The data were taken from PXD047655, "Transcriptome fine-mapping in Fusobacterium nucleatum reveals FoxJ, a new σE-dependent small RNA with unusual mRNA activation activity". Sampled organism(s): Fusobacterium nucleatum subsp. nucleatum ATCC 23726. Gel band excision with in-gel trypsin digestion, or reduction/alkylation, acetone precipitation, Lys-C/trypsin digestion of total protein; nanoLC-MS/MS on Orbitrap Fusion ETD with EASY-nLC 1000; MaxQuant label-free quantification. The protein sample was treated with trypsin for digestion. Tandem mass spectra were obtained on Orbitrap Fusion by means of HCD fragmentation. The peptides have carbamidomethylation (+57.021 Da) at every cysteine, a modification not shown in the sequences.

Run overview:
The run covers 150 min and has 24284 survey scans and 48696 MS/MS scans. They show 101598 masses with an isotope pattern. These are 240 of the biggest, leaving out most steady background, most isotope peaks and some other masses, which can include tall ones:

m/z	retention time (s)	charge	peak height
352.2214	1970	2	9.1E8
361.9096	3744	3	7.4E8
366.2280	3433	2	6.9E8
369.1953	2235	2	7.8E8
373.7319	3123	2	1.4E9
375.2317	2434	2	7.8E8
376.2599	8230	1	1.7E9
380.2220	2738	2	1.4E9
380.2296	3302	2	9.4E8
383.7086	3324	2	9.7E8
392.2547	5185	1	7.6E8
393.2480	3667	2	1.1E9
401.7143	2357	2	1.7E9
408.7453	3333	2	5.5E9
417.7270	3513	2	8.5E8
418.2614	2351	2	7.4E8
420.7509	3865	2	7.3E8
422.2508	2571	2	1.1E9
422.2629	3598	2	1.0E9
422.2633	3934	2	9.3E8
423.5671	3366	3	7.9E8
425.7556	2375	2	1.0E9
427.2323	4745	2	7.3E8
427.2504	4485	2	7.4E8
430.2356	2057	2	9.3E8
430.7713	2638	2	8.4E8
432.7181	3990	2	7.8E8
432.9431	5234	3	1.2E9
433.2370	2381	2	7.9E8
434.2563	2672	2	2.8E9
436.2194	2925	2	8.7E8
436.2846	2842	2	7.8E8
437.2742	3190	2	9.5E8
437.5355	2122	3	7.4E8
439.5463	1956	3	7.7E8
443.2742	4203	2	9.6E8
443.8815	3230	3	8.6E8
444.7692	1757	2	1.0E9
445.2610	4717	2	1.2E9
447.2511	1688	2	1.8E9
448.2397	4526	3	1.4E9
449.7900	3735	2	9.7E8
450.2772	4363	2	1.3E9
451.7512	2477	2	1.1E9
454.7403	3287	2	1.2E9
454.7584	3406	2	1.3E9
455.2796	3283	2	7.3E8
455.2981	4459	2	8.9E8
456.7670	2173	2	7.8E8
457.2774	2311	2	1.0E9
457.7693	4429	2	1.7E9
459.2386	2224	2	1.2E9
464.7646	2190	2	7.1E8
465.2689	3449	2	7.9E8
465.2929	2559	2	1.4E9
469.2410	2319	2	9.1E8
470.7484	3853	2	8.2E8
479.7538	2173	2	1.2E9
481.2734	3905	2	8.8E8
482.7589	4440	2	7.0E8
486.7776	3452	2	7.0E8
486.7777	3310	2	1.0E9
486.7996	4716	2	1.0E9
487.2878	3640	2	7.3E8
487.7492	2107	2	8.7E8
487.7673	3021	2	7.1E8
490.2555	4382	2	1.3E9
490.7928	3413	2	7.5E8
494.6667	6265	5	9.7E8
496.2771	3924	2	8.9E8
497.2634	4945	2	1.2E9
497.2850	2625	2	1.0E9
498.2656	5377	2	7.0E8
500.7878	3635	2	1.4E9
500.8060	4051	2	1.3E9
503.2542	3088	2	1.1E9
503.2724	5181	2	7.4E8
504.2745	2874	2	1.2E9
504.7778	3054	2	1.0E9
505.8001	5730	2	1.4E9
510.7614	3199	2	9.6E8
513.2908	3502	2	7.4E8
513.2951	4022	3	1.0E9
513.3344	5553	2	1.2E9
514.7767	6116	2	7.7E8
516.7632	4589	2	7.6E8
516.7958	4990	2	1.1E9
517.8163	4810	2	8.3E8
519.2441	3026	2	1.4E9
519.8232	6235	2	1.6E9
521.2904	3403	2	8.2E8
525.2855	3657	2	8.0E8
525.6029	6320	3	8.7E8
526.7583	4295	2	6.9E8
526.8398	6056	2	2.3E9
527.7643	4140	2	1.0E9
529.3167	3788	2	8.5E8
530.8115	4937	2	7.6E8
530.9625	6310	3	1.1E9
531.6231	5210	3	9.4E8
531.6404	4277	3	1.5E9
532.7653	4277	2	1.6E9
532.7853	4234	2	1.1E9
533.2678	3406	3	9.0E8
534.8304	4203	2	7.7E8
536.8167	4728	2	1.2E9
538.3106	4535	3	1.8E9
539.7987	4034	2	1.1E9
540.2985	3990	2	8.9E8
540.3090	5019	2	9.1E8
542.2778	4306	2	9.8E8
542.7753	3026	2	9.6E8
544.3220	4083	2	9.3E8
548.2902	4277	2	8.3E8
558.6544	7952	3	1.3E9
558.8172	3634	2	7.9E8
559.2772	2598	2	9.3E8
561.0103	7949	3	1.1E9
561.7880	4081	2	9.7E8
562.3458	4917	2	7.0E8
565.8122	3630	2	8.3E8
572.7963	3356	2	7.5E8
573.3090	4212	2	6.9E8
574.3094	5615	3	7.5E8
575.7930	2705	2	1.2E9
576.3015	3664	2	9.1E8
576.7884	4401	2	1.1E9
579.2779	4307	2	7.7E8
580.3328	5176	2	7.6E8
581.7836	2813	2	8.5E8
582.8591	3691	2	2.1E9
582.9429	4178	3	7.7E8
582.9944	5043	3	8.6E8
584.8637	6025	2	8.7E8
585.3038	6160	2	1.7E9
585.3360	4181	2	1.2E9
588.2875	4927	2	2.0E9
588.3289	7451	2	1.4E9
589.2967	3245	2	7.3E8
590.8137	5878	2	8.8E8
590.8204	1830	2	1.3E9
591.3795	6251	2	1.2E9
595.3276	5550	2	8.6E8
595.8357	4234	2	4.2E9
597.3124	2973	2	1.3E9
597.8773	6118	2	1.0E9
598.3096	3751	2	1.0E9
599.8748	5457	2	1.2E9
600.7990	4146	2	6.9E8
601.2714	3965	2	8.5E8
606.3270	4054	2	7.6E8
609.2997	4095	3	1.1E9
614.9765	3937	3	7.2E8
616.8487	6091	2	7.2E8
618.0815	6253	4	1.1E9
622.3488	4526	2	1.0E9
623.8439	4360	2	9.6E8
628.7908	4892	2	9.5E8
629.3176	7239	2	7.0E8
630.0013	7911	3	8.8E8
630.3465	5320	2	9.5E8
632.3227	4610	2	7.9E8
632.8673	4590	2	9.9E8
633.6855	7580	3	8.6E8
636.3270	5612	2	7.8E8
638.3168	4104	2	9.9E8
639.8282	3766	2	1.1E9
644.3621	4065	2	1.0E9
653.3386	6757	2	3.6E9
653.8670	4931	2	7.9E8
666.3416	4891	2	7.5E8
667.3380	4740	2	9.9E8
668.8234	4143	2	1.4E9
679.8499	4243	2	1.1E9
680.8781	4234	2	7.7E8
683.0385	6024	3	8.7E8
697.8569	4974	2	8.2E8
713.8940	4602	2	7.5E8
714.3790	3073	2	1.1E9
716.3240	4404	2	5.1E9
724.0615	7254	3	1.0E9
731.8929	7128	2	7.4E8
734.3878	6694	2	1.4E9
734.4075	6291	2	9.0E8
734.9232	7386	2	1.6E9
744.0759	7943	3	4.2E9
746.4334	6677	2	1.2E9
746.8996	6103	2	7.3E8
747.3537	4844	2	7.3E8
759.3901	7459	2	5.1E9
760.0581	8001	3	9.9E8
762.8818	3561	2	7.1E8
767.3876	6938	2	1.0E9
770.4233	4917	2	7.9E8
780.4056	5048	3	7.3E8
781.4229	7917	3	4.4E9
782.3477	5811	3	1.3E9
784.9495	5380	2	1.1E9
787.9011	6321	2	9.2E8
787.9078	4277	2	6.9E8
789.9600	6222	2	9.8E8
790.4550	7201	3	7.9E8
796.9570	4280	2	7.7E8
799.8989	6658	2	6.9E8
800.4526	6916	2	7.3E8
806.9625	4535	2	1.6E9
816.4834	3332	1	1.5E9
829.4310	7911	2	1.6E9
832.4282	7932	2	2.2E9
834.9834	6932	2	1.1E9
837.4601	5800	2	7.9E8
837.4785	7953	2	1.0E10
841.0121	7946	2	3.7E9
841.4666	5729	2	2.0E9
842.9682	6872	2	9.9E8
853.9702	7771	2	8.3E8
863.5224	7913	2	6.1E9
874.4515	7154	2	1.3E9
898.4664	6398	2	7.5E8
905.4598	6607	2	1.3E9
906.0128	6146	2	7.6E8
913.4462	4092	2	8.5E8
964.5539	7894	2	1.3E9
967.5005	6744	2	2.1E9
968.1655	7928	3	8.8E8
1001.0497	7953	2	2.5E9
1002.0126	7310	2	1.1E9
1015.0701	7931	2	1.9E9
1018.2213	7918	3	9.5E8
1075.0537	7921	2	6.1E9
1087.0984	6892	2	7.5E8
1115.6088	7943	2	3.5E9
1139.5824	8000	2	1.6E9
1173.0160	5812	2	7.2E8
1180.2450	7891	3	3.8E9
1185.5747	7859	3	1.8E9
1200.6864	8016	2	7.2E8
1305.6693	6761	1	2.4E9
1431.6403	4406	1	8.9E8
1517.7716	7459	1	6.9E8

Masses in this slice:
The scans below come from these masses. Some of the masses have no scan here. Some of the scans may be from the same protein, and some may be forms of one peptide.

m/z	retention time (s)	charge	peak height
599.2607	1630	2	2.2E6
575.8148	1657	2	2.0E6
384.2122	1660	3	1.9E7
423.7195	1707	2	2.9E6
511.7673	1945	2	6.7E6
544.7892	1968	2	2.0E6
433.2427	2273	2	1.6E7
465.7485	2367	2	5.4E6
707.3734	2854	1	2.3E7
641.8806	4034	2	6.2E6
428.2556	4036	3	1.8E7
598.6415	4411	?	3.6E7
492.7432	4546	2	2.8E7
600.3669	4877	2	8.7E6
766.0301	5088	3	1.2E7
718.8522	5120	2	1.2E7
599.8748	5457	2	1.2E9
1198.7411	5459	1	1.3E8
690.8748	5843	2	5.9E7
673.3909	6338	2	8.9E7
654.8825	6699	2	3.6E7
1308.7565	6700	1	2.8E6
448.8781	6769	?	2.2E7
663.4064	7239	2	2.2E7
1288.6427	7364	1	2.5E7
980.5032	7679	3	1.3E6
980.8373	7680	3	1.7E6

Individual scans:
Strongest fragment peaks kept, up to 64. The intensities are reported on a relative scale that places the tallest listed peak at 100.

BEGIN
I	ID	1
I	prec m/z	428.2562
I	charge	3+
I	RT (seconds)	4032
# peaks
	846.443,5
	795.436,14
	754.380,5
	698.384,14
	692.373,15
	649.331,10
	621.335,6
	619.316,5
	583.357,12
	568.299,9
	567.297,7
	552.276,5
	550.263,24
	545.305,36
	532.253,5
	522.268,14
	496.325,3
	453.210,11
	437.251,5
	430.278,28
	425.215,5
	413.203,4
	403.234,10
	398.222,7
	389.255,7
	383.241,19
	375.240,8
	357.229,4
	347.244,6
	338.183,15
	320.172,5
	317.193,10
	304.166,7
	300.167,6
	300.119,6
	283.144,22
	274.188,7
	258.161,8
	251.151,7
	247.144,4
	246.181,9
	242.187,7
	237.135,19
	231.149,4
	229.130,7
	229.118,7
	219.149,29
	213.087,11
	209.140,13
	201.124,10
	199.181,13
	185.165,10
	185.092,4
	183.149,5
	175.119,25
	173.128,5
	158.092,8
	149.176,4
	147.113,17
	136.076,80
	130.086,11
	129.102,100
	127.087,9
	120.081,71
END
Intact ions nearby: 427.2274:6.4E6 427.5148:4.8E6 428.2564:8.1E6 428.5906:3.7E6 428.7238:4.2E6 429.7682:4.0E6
Leading candidate: IKFVPDSLHVK (very strong)
Source protein: Large ribosomal subunit protein uL24 (rplX, Q8RIG6)
Explained peaks: 120.081 is immonium F; 129.102 is y_1-H2O; 130.086 is y_1-NH3; 147.113 is y_1; 242.187 is b_2; 246.181 is y_2; 300.119 is internal PDS; 320.172 is internal SLH-H2O; 338.183 is internal SLH; 375.240 is internal KFV; 383.241 is y_3; 389.255 is b_3; 398.222 is y_7^2; 413.203 is internal PDSL; 437.251 is internal SLHV; 453.210 is internal DSLH; 496.325 is y_4; 550.263 is internal PDSLH; 583.357 is y_5; 649.331 is internal PDSLHV; 698.384 is y_6; 795.436 is y_7
Apparently also in the isolation window: YFDIAAR [z=2] - 175.119 is y_1; 317.193 is y_3; 430.278 is y_4; 545.305 is y_5; 692.373 is y_6

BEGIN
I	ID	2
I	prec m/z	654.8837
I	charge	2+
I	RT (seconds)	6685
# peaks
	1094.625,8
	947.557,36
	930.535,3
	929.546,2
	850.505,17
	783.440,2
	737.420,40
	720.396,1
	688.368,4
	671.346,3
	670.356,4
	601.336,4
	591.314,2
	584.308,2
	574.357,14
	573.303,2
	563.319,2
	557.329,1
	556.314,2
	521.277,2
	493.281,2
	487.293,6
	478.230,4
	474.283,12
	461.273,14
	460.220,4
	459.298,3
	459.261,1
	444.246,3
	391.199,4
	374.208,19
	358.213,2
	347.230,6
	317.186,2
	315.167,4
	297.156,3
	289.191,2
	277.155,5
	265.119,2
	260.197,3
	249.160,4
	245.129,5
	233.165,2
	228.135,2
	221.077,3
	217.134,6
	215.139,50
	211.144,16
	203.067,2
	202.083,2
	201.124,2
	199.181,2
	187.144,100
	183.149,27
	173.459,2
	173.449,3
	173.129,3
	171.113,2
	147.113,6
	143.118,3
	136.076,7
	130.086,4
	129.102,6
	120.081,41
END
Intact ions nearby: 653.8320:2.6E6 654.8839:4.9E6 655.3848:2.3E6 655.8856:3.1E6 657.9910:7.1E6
Leading candidate: TLFPIYLNSLK (very strong)
Source protein: BD-FAE-like domain-containing protein (HMPREF0397_0259, D5RAM4)
Explained peaks: 120.081 is immonium F; 129.102 is y_1-H2O; 130.086 is y_1-NH3; 136.076 is immonium Y; 147.113 is y_1; 173.129 is internal SL-CO; 183.149 is internal PI-CO; 187.144 is a_2; 201.124 is internal SL; 202.083 is internal NS; 211.144 is internal PI; 215.139 is b_2; 217.134 is internal FP-CO; 228.135 is internal LN; 245.129 is internal FP; 249.160 is internal IY-CO; 260.197 is y_2; 277.155 is internal IY; 297.156 is internal LNS-H2O; 315.167 is internal LNS; 347.230 is y_3; 358.213 is internal LFP; 374.208 is internal PIY; 391.199 is internal YLN; 444.246 is y_4-NH3; 459.261 is b_4; 461.273 is y_4; 474.283 is y_8^2; 478.230 is internal YLNS; 487.293 is internal PIYL; 521.277 is internal FPIY; 557.329 is y_5-NH3; 574.357 is y_5; 601.336 is internal PIYLN; 688.368 is internal PIYLNS; 720.396 is y_6-NH3; 737.420 is y_6; 850.505 is y_7; 929.546 is y_8-H2O; 930.535 is y_8-NH3; 947.557 is y_8; 1094.625 is y_9

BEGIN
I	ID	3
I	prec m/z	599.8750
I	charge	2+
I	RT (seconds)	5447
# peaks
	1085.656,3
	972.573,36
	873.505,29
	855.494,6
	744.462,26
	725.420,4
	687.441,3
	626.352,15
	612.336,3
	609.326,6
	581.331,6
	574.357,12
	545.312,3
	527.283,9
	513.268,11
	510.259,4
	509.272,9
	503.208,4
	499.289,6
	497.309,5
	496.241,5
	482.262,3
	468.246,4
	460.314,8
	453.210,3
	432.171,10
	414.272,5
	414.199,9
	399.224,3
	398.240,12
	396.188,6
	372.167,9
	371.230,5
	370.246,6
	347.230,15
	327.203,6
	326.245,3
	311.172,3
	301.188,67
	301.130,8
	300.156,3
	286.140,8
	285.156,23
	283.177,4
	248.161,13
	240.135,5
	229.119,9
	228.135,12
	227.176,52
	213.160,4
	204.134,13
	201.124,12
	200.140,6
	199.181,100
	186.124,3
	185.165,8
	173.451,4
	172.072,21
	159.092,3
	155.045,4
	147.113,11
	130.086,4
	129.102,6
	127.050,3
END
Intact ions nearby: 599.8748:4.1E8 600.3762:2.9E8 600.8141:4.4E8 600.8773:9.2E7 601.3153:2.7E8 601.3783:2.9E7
Leading candidate: IIVEGINIVTK (very strong)
Source protein: Large ribosomal subunit protein uL24 (rplX, Q8RIG6)
Explained peaks: 129.102 is y_1-H2O; 130.086 is y_1-NH3; 147.113 is y_1; 185.165 is internal IV-CO; 199.181 is a_2; 200.140 is internal IN-CO; 201.124 is internal VT; 213.160 is internal IV; 227.176 is b_2; 228.135 is internal IN; 229.119 is internal VE; 248.161 is y_2; 286.140 is internal VEG; 300.156 is internal EGI; 326.245 is b_3; 327.203 is internal NIV; 347.230 is y_3; 398.240 is internal GINI; 399.224 is internal IVEG; 414.199 is internal EGIN; 460.314 is y_4; 574.357 is y_5; 687.441 is y_6; 744.462 is y_7; 855.494 is y_8-H2O; 873.505 is y_8; 972.573 is y_9; 1085.656 is y_10
Apparently also in the isolation window: GNLANWMIPGK [z=2] - 172.072 is b_2; 204.134 is y_2; 285.156 is b_3; 301.188 is y_3; 414.272 is y_4; 545.312 is y_5

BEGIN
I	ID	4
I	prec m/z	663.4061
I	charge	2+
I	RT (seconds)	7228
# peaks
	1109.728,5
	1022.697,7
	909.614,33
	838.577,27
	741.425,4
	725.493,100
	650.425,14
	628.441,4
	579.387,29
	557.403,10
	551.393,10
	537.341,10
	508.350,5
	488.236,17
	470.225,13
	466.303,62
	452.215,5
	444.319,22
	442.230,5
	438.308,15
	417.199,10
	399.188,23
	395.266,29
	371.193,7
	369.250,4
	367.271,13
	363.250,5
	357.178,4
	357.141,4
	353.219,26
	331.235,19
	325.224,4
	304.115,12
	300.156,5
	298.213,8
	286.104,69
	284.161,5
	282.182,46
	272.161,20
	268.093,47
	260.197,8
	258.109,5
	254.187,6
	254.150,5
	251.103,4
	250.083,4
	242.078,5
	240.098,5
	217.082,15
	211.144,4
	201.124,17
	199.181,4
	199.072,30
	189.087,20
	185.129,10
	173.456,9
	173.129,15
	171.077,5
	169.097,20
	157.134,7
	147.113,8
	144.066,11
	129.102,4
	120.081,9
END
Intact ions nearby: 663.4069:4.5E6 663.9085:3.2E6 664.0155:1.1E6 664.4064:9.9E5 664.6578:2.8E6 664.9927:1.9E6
Leading candidate: DTSLAIPAILALK (very strong)
Source protein: BD-FAE-like domain-containing protein (HMPREF0397_0259, D5RAM4)
Explained peaks: 129.102 is y_1-H2O; 147.113 is y_1; 157.134 is internal LA-CO; 169.097 is internal PA; 173.129 is internal SL-CO; 185.129 is internal LA; 189.087 is a_2; 199.072 is b_2-H2O; 201.124 is internal SL; 211.144 is internal IP; 217.082 is b_2; 254.150 is internal SLA-H2O; 260.197 is y_2; 272.161 is internal SLA; 282.182 is internal AIP; 286.104 is b_3-H2O; 298.213 is internal LAI; 304.115 is b_3; 331.235 is y_3; 353.219 is internal AIPA; 363.250 is y_7^2; 369.250 is internal AILA; 395.266 is internal LAIP; 399.188 is b_4-H2O; 417.199 is b_4; 444.319 is y_4; 466.303 is internal PAILA; 470.225 is b_5-H2O; 488.236 is b_5; 557.403 is y_5; 579.387 is internal PAILAL; 628.441 is y_6; 725.493 is y_7; 838.577 is y_8; 909.614 is y_9; 1022.697 is y_10; 1109.728 is y_11

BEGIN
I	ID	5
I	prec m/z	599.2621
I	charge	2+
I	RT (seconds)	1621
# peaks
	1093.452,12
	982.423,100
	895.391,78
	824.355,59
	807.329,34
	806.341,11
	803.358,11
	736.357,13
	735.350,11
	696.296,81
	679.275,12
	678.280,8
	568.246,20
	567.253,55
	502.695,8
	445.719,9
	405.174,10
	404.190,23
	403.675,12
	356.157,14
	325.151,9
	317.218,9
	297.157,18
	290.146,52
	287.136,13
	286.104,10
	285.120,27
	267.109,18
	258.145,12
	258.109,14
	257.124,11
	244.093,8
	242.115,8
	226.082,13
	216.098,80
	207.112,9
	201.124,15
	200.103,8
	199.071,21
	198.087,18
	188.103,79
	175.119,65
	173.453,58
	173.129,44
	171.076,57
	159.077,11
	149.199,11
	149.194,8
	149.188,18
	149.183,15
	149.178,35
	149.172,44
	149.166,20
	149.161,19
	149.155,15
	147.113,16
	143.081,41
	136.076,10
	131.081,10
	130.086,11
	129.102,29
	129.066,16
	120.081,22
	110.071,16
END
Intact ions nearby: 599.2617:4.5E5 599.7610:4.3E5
Leading candidate: NTSAQEYNDR (very strong)
Source protein: BD-FAE-like domain-containing protein (HMPREF0397_0259, D5RAM4)
Explained peaks: 131.081 is internal SA-CO; 136.076 is immonium Y; 159.077 is internal SA; 175.119 is y_1; 188.103 is a_2; 198.087 is b_2-H2O; 199.071 is b_2-NH3; 200.103 is internal AQ; 216.098 is b_2; 258.109 is internal QE; 285.120 is b_3-H2O; 286.104 is b_3-NH3; 287.136 is internal SAQ; 290.146 is y_2; 356.157 is b_4-H2O; 403.675 is y_6-H2O^2; 404.190 is y_3; 567.253 is y_4; 678.280 is y_5-H2O; 679.275 is y_5-NH3; 696.296 is y_5; 806.341 is y_6-H2O; 807.329 is y_6-NH3; 824.355 is y_6; 895.391 is y_7; 982.423 is y_8

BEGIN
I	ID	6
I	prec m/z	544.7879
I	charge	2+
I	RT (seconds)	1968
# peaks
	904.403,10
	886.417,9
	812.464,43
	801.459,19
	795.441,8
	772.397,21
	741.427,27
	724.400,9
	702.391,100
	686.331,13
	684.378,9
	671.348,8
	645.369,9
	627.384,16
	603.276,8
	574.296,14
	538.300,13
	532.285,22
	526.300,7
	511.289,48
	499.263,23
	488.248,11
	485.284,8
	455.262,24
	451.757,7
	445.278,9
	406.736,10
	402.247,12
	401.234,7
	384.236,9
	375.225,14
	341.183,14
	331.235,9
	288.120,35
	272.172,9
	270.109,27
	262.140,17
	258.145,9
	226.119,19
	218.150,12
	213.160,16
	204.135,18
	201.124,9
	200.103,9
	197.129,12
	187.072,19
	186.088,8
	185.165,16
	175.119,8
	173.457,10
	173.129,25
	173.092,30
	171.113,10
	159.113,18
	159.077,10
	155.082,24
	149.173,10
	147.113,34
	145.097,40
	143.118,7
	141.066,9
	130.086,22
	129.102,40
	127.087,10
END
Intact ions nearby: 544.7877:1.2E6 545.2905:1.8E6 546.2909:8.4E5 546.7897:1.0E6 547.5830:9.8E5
Leading candidate: ADTVGLGRDGK (very strong)
Source protein: BD-FAE-like domain-containing protein (HMPREF0397_0259, D5RAM4)
Explained peaks: 129.102 is y_1-H2O; 130.086 is y_1-NH3; 147.113 is y_1; 159.077 is a_2; 187.072 is b_2; 204.135 is y_2; 258.145 is internal TVG; 270.109 is b_3-H2O; 288.120 is b_3; 384.236 is internal GLGR; 401.234 is y_8^2; 451.757 is y_9^2; 532.285 is y_5; 645.369 is y_6; 684.378 is y_7-H2O; 702.391 is y_7; 801.459 is y_8

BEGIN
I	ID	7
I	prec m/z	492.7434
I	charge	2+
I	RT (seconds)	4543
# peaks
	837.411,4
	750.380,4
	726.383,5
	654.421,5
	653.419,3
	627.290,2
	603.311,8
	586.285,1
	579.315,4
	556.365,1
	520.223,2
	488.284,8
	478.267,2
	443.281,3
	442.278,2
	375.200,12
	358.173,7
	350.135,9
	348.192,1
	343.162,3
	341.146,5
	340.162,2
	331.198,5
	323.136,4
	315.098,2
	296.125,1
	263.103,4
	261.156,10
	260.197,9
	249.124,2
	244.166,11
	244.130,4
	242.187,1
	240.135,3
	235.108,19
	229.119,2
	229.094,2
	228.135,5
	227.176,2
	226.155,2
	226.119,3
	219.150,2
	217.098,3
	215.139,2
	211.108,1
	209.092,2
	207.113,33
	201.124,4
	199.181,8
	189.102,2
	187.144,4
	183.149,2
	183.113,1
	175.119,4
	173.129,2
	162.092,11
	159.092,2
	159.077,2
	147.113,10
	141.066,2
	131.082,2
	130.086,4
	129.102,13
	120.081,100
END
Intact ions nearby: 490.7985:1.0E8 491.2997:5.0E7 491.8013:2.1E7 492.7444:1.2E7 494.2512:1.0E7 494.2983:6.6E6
Leading candidate: FSFDINNK (very strong)
Source protein: BD-FAE-like domain-containing protein (HMPREF0397_0259, D5RAM4)
Explained peaks: 120.081 is immonium F; 129.102 is y_1-H2O; 130.086 is y_1-NH3; 147.113 is y_1; 201.124 is internal DI-CO; 207.113 is a_2; 217.098 is b_2-H2O; 228.135 is internal IN; 229.094 is internal NN; 229.119 is internal DI; 235.108 is b_2; 244.130 is y_2-NH3; 261.156 is y_2; 263.103 is internal FD; 343.162 is internal DIN; 350.135 is internal SFD; 358.173 is y_3-NH3; 375.200 is y_3; 488.284 is y_4; 586.285 is y_5-NH3; 603.311 is y_5; 750.380 is y_6; 837.411 is y_7

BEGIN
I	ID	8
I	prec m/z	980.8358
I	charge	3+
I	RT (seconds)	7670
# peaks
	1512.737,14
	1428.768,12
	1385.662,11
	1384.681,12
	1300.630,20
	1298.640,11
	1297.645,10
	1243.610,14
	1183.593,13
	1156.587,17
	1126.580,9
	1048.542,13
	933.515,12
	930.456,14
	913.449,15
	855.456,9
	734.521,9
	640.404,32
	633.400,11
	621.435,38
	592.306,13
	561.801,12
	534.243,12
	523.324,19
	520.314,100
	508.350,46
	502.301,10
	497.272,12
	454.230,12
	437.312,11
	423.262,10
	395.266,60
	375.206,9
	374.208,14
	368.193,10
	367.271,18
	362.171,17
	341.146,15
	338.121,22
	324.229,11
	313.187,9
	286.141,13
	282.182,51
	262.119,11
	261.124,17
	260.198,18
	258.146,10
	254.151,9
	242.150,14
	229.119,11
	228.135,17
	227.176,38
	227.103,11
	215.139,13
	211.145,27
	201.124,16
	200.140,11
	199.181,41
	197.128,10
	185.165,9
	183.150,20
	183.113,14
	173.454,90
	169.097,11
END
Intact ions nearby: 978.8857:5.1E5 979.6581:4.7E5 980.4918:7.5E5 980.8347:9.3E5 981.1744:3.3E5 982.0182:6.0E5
Leading candidate: IISN[Deamidated]GTSAGGALSALLGASGNSQDYLPYLK selected as M+1 (strong)
Source protein: BD-FAE-like domain-containing protein (HMPREF0397_0259, D5RAM4)
Explained peaks: 199.181 is a_2; 227.176 is b_2; 242.150 is internal GAL; 260.198 is y_2; 374.208 is internal YLP; 423.262 is y_3; 502.301 is y_4-H2O; 520.314 is y_4; 633.400 is y_5; 930.456 is b_11; 1126.580 is y_9; 1183.593 is b_14-H2O; 1297.645 is y_11; 1298.640 is y_11+i; 1384.681 is y_12; 1512.737 is y_14

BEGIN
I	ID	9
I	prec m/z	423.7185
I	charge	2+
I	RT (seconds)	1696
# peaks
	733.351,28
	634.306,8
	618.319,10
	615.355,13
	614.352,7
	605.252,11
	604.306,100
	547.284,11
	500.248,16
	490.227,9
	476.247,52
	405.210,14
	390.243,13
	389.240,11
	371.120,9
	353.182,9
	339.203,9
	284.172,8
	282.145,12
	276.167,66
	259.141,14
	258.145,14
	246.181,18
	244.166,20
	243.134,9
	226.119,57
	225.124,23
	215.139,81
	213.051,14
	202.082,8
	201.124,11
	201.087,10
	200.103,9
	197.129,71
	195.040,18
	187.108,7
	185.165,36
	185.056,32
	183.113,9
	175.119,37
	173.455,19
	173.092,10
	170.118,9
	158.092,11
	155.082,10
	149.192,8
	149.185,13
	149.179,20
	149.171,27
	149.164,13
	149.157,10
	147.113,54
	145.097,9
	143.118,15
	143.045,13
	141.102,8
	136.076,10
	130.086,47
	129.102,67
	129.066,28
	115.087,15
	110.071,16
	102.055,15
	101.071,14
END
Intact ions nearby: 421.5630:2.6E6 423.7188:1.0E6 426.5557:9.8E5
Leading candidate: EIGAAETR (very strong)
Source protein: BD-FAE-like domain-containing protein (HMPREF0397_0259, D5RAM4)
Explained peaks: 102.055 is a_1; 158.092 is y_1-NH3; 175.119 is y_1; 200.103 is internal GAA; 215.139 is a_2; 225.124 is b_2-H2O; 243.134 is b_2; 259.141 is y_2-NH3; 276.167 is y_2; 282.145 is b_3-H2O; 353.182 is b_4-H2O; 405.210 is y_3; 476.247 is y_4; 547.284 is y_5; 604.306 is y_6

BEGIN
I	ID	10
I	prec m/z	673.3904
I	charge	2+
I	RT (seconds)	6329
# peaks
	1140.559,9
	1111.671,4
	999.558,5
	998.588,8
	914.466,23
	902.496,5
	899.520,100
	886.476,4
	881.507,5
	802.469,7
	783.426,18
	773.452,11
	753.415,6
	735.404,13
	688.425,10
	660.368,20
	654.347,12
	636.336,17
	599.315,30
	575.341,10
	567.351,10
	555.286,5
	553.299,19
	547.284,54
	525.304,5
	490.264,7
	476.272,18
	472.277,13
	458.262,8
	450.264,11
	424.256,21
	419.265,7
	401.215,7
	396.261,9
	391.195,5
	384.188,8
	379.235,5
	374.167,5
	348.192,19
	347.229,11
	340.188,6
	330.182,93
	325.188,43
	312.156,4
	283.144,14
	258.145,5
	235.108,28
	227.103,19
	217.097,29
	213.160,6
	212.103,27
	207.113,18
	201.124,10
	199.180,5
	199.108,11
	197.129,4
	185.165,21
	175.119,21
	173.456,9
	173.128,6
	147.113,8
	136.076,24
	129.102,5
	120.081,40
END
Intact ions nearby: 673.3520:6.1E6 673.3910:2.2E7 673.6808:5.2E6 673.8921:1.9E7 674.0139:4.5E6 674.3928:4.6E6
Leading candidate: FSLVPNLVETVK (very strong)
Source protein: LemA family protein (lemA, D5RCH2)
Explained peaks: 120.081 is immonium F; 129.102 is y_1-H2O; 147.113 is y_1; 173.128 is internal SL-CO; 185.165 is internal LV-CO; 197.129 is internal VP; 201.124 is internal SL; 207.113 is a_2; 212.103 is internal PN; 213.160 is internal LV; 217.097 is b_2-H2O; 235.108 is b_2; 325.188 is internal PNL; 330.182 is b_3-H2O; 347.229 is y_3; 348.192 is b_3; 424.256 is internal LVPN; 450.264 is y_8^2; 458.262 is y_4-H2O; 476.272 is y_4; 553.299 is internal PNLVE; 575.341 is y_5; 654.347 is internal PNLVET; 688.425 is y_6; 802.469 is y_7; 881.507 is y_8-H2O; 899.520 is y_8; 998.588 is y_9; 999.558 is b_9; 1111.671 is y_10

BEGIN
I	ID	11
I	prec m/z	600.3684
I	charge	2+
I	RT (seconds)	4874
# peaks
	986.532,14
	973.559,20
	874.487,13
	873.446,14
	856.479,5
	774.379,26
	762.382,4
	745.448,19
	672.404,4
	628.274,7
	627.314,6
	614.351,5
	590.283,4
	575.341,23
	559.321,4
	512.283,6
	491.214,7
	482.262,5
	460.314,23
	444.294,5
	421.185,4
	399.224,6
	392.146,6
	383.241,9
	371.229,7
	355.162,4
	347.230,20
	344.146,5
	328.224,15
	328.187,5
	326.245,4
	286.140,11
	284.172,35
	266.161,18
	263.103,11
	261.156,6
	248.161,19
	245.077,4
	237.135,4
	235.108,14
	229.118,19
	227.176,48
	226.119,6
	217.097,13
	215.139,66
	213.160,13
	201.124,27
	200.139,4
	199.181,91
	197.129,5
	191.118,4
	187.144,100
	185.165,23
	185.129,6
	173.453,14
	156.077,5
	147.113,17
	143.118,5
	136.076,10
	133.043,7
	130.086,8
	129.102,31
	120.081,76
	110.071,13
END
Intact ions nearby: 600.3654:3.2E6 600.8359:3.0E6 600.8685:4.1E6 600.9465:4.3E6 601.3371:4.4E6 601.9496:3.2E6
Against scan 3, this peptide measures about 0.99 Da heavier. Shared peaks include scan 3's b_2, b_3, y_1, y_2, y_3 and y_4. Shifted by that mass: that scan's y_5 to 575.341, y_7 to 745.448, y_8 to 874.487, y_9 to 973.559.
Leading candidate: IIVEGIN[Deamidated]IVTK (very strong)
Source protein: Large ribosomal subunit protein uL24 (rplX, Q8RIG6)
Explained peaks: 129.102 is y_1-H2O; 130.086 is y_1-NH3; 147.113 is y_1; 199.181 is a_2; 227.176 is b_2; 248.161 is y_2; 286.140 is internal VEG; 326.245 is b_3; 328.187 is internal N[Deamidated]IV; 347.230 is y_3; 399.224 is internal IVEG; 460.314 is y_4; 575.341 is y_5; 745.448 is y_7; 856.479 is y_8-H2O; 874.487 is y_8; 973.559 is y_9

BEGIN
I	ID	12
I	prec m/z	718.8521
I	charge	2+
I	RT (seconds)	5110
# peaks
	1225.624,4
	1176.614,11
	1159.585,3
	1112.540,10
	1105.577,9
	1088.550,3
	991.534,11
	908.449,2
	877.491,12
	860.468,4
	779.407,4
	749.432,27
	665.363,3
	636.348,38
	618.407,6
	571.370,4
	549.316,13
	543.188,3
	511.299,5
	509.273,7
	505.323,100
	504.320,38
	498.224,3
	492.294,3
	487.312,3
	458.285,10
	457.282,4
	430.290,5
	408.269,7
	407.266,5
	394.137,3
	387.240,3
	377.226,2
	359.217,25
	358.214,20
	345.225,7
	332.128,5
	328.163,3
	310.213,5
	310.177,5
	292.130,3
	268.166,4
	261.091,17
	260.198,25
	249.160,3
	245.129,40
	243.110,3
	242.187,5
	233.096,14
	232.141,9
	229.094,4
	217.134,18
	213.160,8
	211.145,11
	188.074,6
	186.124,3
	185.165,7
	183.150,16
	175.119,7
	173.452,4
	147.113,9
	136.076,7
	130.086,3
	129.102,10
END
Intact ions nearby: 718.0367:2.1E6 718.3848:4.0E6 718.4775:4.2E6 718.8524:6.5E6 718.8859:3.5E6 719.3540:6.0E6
Leading candidate: MEANNQLSGFLGR (very strong)
Source protein: LemA family protein (lemA, D5RCH2)
Explained peaks: 175.119 is y_1; 232.141 is y_2; 233.096 is a_2; 261.091 is b_2; 292.130 is internal SGF; 332.128 is b_3; 345.225 is y_3; 492.294 is y_4; 543.188 is b_5-NH3; 549.316 is y_5; 636.348 is y_6; 749.432 is y_7; 860.468 is y_8-NH3; 877.491 is y_8; 991.534 is y_9; 1088.550 is y_10-NH3; 1105.577 is y_10; 1159.585 is y_11-NH3; 1176.614 is y_11
Apparently also in the isolation window: LPLGFENGVAQYK [z=2] - 147.113 is y_1; 211.145 is b_2; 310.177 is y_2; 509.273 is y_4; 665.363 is y_6; 779.407 is y_7; 908.449 is y_8; 1112.540 is y_10; 1225.624 is y_11

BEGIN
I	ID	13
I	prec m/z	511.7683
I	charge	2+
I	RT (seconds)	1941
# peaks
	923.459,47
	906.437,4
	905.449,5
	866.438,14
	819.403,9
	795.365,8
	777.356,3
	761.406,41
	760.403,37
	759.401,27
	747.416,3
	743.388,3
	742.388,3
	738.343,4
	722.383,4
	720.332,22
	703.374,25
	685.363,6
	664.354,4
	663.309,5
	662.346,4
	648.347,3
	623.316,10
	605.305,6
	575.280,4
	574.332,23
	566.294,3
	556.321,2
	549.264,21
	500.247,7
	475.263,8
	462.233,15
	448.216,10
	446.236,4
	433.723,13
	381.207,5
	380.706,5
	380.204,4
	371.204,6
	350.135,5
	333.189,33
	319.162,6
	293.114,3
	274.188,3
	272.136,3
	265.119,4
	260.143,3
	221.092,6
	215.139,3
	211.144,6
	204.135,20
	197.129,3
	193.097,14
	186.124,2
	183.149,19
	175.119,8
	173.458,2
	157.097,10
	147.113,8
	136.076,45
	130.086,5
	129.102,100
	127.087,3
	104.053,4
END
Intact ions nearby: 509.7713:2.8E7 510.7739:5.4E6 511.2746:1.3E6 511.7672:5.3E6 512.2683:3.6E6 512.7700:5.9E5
Leading candidate: VGYEVRDGK (very strong)
Source protein: Large ribosomal subunit protein uL24 (rplX, Q8RIG6)
Explained peaks: 129.102 is a_2; 130.086 is y_1-NH3; 136.076 is immonium Y; 147.113 is y_1; 157.097 is b_2; 186.124 is y_2-H2O; 193.097 is internal GY-CO; 204.135 is y_2; 221.092 is internal GY; 265.119 is internal YE-CO; 272.136 is internal RD; 293.114 is internal YE; 319.162 is y_3; 350.135 is internal GYE; 371.204 is internal VRD; 433.723 is y_7^2; 462.233 is y_8^2; 475.263 is y_4; 500.247 is internal EVRD; 556.321 is y_5-H2O; 574.332 is y_5; 685.363 is y_6-H2O; 703.374 is y_6; 819.403 is b_7; 866.438 is y_7; 905.449 is y_8-H2O; 906.437 is y_8-NH3; 923.459 is y_8

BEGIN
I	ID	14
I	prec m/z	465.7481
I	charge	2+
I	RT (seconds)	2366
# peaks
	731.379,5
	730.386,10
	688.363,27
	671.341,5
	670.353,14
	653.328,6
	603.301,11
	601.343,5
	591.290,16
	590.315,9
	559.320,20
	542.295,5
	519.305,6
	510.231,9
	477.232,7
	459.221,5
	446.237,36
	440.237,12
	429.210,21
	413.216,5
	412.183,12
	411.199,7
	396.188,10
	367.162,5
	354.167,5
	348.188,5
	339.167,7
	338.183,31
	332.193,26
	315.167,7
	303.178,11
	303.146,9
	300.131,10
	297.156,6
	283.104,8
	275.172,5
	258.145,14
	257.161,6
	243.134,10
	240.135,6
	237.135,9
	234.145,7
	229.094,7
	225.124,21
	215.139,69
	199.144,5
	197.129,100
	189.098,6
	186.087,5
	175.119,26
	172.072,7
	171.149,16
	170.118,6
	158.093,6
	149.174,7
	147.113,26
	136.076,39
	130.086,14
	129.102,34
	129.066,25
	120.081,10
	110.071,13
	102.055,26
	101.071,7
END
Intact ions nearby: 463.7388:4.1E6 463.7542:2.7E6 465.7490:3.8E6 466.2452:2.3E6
Leading candidate: EIEINGQK (very strong)
Source protein: BD-FAE-like domain-containing protein (HMPREF0397_0259, D5RAM4)
Explained peaks: 101.071 is immonium Q; 102.055 is a_1; 129.102 is y_1-H2O; 130.086 is y_1-NH3; 147.113 is y_1; 215.139 is a_2; 225.124 is b_2-H2O; 243.134 is b_2; 257.161 is y_2-H2O; 258.145 is y_2-NH3; 275.172 is y_2; 300.131 is internal NGQ; 315.167 is y_3-NH3; 332.193 is y_3; 354.167 is b_3-H2O; 413.216 is internal INGQ; 429.210 is y_4-NH3; 446.237 is y_4; 542.295 is y_5-NH3; 559.320 is y_5; 670.353 is y_6-H2O; 671.341 is y_6-NH3; 688.363 is y_6
Apparently also in the isolation window: VHTGDPAIYGAHR [z=3] - 175.119 is y_1; 237.135 is b_2; 338.183 is b_3; 440.237 is y_4; 510.231 is b_5; 603.301 is y_5

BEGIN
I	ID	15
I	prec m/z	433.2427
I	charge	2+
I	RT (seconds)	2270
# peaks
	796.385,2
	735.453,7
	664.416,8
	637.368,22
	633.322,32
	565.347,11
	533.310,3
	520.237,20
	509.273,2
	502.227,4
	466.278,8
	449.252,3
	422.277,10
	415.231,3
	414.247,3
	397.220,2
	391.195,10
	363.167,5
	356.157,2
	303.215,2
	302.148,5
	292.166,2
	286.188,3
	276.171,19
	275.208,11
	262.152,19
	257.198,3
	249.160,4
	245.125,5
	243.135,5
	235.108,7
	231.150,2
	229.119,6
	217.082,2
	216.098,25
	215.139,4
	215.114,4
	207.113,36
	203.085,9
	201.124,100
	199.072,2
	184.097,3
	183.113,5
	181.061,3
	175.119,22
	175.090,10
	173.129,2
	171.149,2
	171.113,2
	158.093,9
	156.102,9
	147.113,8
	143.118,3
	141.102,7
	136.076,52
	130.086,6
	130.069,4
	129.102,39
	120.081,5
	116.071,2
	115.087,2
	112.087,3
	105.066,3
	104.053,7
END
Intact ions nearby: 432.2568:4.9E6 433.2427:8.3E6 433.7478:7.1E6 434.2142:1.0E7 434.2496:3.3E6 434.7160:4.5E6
Leading candidate: DISQFKK (weak)
Source protein: BD-FAE-like domain-containing protein (HMPREF0397_0259, D5RAM4), if the peptide is right
Explained peaks: 120.081 is immonium F; 129.102 is y_1-H2O; 130.086 is y_1-NH3; 147.113 is y_1; 201.124 is a_2; 229.119 is b_2; 257.198 is y_2-H2O; 275.208 is y_2; 363.167 is internal SQF; 422.277 is y_3; 533.310 is y_4-NH3; 637.368 is y_5
Apparently also in the isolation window: MAVVYKR [z=2] - 175.119 is y_1; 203.085 is b_2; 303.215 is y_2; 466.278 is y_3; 565.347 is y_4; 664.416 is y_5; 735.453 is y_6

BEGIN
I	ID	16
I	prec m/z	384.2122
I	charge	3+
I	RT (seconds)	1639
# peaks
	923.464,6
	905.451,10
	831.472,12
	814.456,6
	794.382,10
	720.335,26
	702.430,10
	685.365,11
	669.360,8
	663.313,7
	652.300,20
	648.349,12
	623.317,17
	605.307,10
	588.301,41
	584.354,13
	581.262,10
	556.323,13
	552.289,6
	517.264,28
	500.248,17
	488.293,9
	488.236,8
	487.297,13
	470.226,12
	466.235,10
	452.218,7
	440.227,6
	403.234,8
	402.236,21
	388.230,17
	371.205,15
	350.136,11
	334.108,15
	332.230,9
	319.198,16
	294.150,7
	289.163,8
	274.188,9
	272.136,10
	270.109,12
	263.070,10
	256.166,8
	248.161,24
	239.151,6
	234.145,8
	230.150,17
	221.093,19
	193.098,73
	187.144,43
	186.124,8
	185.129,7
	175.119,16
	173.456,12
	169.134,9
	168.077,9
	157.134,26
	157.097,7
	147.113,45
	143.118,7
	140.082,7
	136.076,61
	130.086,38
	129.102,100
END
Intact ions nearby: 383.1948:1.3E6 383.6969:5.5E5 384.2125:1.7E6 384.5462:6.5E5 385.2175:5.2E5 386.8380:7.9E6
Compared with scan 13, the neutral mass is about 128.09 Da heavier. Recurring here: that scan's b_2 and y_1. Shifted by that mass: scan 13's y_2 to 332.230 (y_3 here), y_5 to 702.430 (y_6 here), y_6 to 831.472 (y_7 here).
Leading candidate: VGYEVRDGKK (very strong)
Source protein: Large ribosomal subunit protein uL24 (rplX, Q8RIG6)
Explained peaks: 129.102 is a_2; 130.086 is y_1-NH3; 136.076 is immonium Y; 147.113 is y_1; 157.097 is b_2; 332.230 is y_3; 350.136 is internal GYE; 371.205 is internal VRD; 500.248 is internal EVRD; 702.430 is y_6; 814.456 is y_7-NH3; 831.472 is y_7

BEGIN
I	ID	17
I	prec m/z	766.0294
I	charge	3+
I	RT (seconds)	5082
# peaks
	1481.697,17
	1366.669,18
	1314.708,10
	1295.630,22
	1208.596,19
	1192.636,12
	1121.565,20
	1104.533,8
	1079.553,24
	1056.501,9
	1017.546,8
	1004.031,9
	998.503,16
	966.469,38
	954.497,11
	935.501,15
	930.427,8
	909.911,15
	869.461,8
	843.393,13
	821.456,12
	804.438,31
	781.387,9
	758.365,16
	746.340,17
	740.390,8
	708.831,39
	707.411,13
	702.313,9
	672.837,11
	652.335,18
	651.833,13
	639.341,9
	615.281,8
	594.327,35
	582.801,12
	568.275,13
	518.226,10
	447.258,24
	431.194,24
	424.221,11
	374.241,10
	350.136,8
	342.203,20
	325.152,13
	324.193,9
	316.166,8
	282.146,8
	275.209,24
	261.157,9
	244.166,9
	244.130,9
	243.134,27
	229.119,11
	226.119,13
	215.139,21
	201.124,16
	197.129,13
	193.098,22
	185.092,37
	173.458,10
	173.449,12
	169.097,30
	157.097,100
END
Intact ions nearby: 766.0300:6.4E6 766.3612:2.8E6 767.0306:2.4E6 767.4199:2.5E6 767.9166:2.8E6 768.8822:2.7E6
Leading candidate: SPPAFDSLDASSGENNLFGDKK (very strong)
Source protein: BD-FAE-like domain-containing protein (HMPREF0397_0259, D5RAM4)
Explained peaks: 157.097 is a_2; 169.097 is internal PA; 185.092 is b_2; 201.124 is internal SL; 229.119 is internal LD; 244.130 is internal DK; 275.209 is y_2; 282.146 is b_3; 316.166 is internal PAF; 350.136 is internal FDS; 431.194 is internal PAFD; 447.258 is y_4; 518.226 is internal PAFDS; 594.327 is y_5; 615.281 is b_6; 702.313 is b_7; 707.411 is y_6; 821.456 is y_7; 930.427 is b_9; 935.501 is y_8; 1056.501 is y_20^2; 1104.533 is y_10-NH3; 1121.565 is y_10; 1208.596 is y_11; 1295.630 is y_12; 1366.669 is y_13; 1481.697 is y_14

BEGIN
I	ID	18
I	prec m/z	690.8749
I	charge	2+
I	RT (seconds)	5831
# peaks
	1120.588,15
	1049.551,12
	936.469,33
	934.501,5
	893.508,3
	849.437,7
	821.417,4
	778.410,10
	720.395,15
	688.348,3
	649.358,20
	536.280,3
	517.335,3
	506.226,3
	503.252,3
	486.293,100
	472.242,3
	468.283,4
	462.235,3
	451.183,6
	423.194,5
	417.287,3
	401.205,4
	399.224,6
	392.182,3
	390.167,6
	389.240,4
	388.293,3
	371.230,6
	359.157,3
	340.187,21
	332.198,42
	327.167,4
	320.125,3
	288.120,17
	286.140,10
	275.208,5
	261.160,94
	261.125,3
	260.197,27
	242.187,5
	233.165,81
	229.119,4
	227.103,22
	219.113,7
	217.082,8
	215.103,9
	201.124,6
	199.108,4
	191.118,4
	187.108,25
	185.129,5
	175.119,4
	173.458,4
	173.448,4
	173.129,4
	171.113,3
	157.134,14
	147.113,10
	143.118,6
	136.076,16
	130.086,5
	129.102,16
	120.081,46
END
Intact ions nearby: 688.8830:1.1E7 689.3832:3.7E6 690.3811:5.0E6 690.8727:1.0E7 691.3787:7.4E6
Leading candidate: LFAISEAYPELK (very strong)
Source protein: LemA family protein (lemA, D5RCH2)
Explained peaks: 120.081 is immonium F; 129.102 is y_1-H2O; 130.086 is y_1-NH3; 136.076 is immonium Y; 147.113 is y_1; 157.134 is internal AI-CO; 173.129 is internal IS-CO; 185.129 is internal AI; 191.118 is internal FA-CO; 199.108 is internal PE-CO; 201.124 is internal IS; 217.082 is internal SE; 219.113 is internal FA; 227.103 is internal PE; 233.165 is a_2; 242.187 is y_2-H2O; 260.197 is y_2; 261.125 is internal YP; 261.160 is b_2; 288.120 is internal SEA; 332.198 is b_3; 340.187 is internal PEL; 371.230 is y_3-H2O; 389.240 is y_3; 390.167 is internal YPE; 401.205 is internal AISE; 451.183 is internal SEAY; 468.283 is y_4-H2O; 486.293 is y_4; 503.252 is internal YPEL; 649.358 is y_5; 720.395 is y_6; 849.437 is y_7; 936.469 is y_8; 1049.551 is y_9; 1120.588 is y_10

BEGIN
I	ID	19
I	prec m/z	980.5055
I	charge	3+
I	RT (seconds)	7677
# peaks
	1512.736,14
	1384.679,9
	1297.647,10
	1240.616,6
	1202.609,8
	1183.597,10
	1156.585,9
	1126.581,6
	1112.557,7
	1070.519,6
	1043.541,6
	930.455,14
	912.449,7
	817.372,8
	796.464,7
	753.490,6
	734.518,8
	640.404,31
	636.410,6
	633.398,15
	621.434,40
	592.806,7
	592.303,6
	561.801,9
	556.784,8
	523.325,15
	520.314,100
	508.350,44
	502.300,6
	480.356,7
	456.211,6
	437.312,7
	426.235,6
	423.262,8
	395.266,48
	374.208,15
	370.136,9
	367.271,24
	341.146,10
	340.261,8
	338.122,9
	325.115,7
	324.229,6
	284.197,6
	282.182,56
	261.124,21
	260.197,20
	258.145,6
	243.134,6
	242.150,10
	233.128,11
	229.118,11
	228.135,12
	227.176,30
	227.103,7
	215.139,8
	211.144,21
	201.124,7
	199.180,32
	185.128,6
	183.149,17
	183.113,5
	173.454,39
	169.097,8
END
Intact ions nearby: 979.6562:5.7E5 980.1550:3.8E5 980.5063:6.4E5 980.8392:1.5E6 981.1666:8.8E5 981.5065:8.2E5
Leading candidate: IISN[Deamidated]GTSAGGALSALLGASGNSQDYLPYLK (moderate)
Source protein: BD-FAE-like domain-containing protein (HMPREF0397_0259, D5RAM4), if the peptide is right
Explained peaks: 199.180 is a_2; 227.176 is b_2; 242.150 is internal GAL; 260.197 is y_2; 284.197 is internal LLG; 374.208 is internal YLP; 423.262 is y_3; 502.300 is y_4-H2O; 520.314 is y_4; 633.398 is y_5; 796.464 is y_6; 912.449 is b_11-H2O; 930.455 is b_11; 1043.541 is b_12; 1112.557 is b_13-H2O; 1126.581 is y_9; 1183.597 is b_14-H2O; 1240.616 is y_10; 1297.647 is y_11; 1384.679 is y_12; 1512.736 is y_14

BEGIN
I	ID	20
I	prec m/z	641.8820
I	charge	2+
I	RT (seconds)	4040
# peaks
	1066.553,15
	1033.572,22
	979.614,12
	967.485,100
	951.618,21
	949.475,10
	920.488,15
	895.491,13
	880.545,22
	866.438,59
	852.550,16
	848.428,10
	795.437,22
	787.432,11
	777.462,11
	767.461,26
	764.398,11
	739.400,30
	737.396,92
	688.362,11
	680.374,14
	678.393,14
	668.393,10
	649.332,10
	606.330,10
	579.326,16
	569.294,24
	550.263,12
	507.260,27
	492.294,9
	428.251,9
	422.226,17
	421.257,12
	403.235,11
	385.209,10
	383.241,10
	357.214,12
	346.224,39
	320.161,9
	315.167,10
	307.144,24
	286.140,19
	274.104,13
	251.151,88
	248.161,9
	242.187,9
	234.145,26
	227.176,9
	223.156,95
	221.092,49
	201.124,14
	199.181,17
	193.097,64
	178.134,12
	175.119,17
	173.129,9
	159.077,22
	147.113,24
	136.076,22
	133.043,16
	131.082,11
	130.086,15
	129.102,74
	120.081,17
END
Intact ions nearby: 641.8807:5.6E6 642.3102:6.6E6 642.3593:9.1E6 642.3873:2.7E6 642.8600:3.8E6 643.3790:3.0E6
Same neutral mass as scan 1, in a different charge state and at about the same time. The peaks in common include that scan's b_2, y_1, y_3 and y_7.
Leading candidate: IKFVPDSLHVK (strong)
Source protein: Large ribosomal subunit protein uL24 (rplX, Q8RIG6)
Explained peaks: 120.081 is immonium F; 129.102 is y_1-H2O; 130.086 is y_1-NH3; 147.113 is y_1; 242.187 is b_2; 383.241 is y_3; 680.374 is y_6-H2O; 787.432 is b_7; 795.437 is y_7
Apparently also in the isolation window: HLLGVSAVCISK [z=2] - 234.145 is y_2; 251.151 is b_2; 421.257 is b_4; 507.260 is y_4; 606.330 is y_5; 678.393 is b_7; 764.398 is y_7; 777.462 is b_8; 920.488 is y_9; 1033.572 is y_10

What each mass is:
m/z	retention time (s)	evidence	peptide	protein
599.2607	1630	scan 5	NTSAQEYNDR	BD-FAE-like domain-containing protein (D5RAM4)
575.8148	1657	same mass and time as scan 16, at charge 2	VGYEVRDGKK	rplX
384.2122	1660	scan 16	VGYEVRDGKK	rplX
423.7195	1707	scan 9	EIGAAETR	BD-FAE-like domain-containing protein (D5RAM4)
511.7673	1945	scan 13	VGYEVRDGK	rplX
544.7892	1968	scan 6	ADTVGLGRDGK	BD-FAE-like domain-containing protein (D5RAM4)
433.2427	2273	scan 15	DISQFKK (only a guess)	BD-FAE-like domain-containing protein (D5RAM4), if the peptide is right
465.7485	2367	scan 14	EIEINGQK	BD-FAE-like domain-containing protein (D5RAM4)
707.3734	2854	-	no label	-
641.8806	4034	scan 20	IKFVPDSLHVK	rplX
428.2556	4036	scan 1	IKFVPDSLHVK	rplX
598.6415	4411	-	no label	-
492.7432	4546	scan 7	FSFDINNK	BD-FAE-like domain-containing protein (D5RAM4)
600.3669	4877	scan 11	IIVEGIN[Deamidated]IVTK	rplX
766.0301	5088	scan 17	SPPAFDSLDASSGENNLFGDKK	BD-FAE-like domain-containing protein (D5RAM4)
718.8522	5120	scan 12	MEANNQLSGFLGR	lemA
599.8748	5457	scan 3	IIVEGINIVTK	rplX
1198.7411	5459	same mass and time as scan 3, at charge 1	IIVEGINIVTK	rplX
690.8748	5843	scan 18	LFAISEAYPELK	lemA
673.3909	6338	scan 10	FSLVPNLVETVK	lemA
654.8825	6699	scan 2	TLFPIYLNSLK	BD-FAE-like domain-containing protein (D5RAM4)
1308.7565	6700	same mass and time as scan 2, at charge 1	TLFPIYLNSLK	BD-FAE-like domain-containing protein (D5RAM4)
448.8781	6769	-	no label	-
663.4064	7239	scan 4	DTSLAIPAILALK	BD-FAE-like domain-containing protein (D5RAM4)
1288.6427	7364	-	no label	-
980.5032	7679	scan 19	IISN[Deamidated]GTSAGGALSALLGASGNSQDYLPYLK (uncertain)	BD-FAE-like domain-containing protein (D5RAM4), if the peptide is right
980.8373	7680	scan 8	IISN[Deamidated]GTSAGGALSALLGASGNSQDYLPYLK selected as M+1	BD-FAE-like domain-containing protein (D5RAM4)

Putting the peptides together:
- Scans 1, 3, 11, 13, 16 and 20: 4 peptides of Large ribosomal subunit protein uL24 (rplX, Q8RIG6). These scans cover residues 6-16, 45-55 and 93-102 of its 113 residues.
- Scans 2, 4, 5, 6, 7, 8, 9, 14 and 17: 9 peptides of BD-FAE-like domain-containing protein (HMPREF0397_0259, D5RAM4). These scans cover residues 44-51, 112-122, 185-222, 262-271, 295-305, 377-398, 407-414 and 471-483 of its 521 residues. Scans 15 and 19 may belong here too.
- Scans 10, 12 and 18: 3 peptides of LemA family protein (lemA, D5RCH2). These scans cover residues 47-58 and 88-112 of its 183 residues.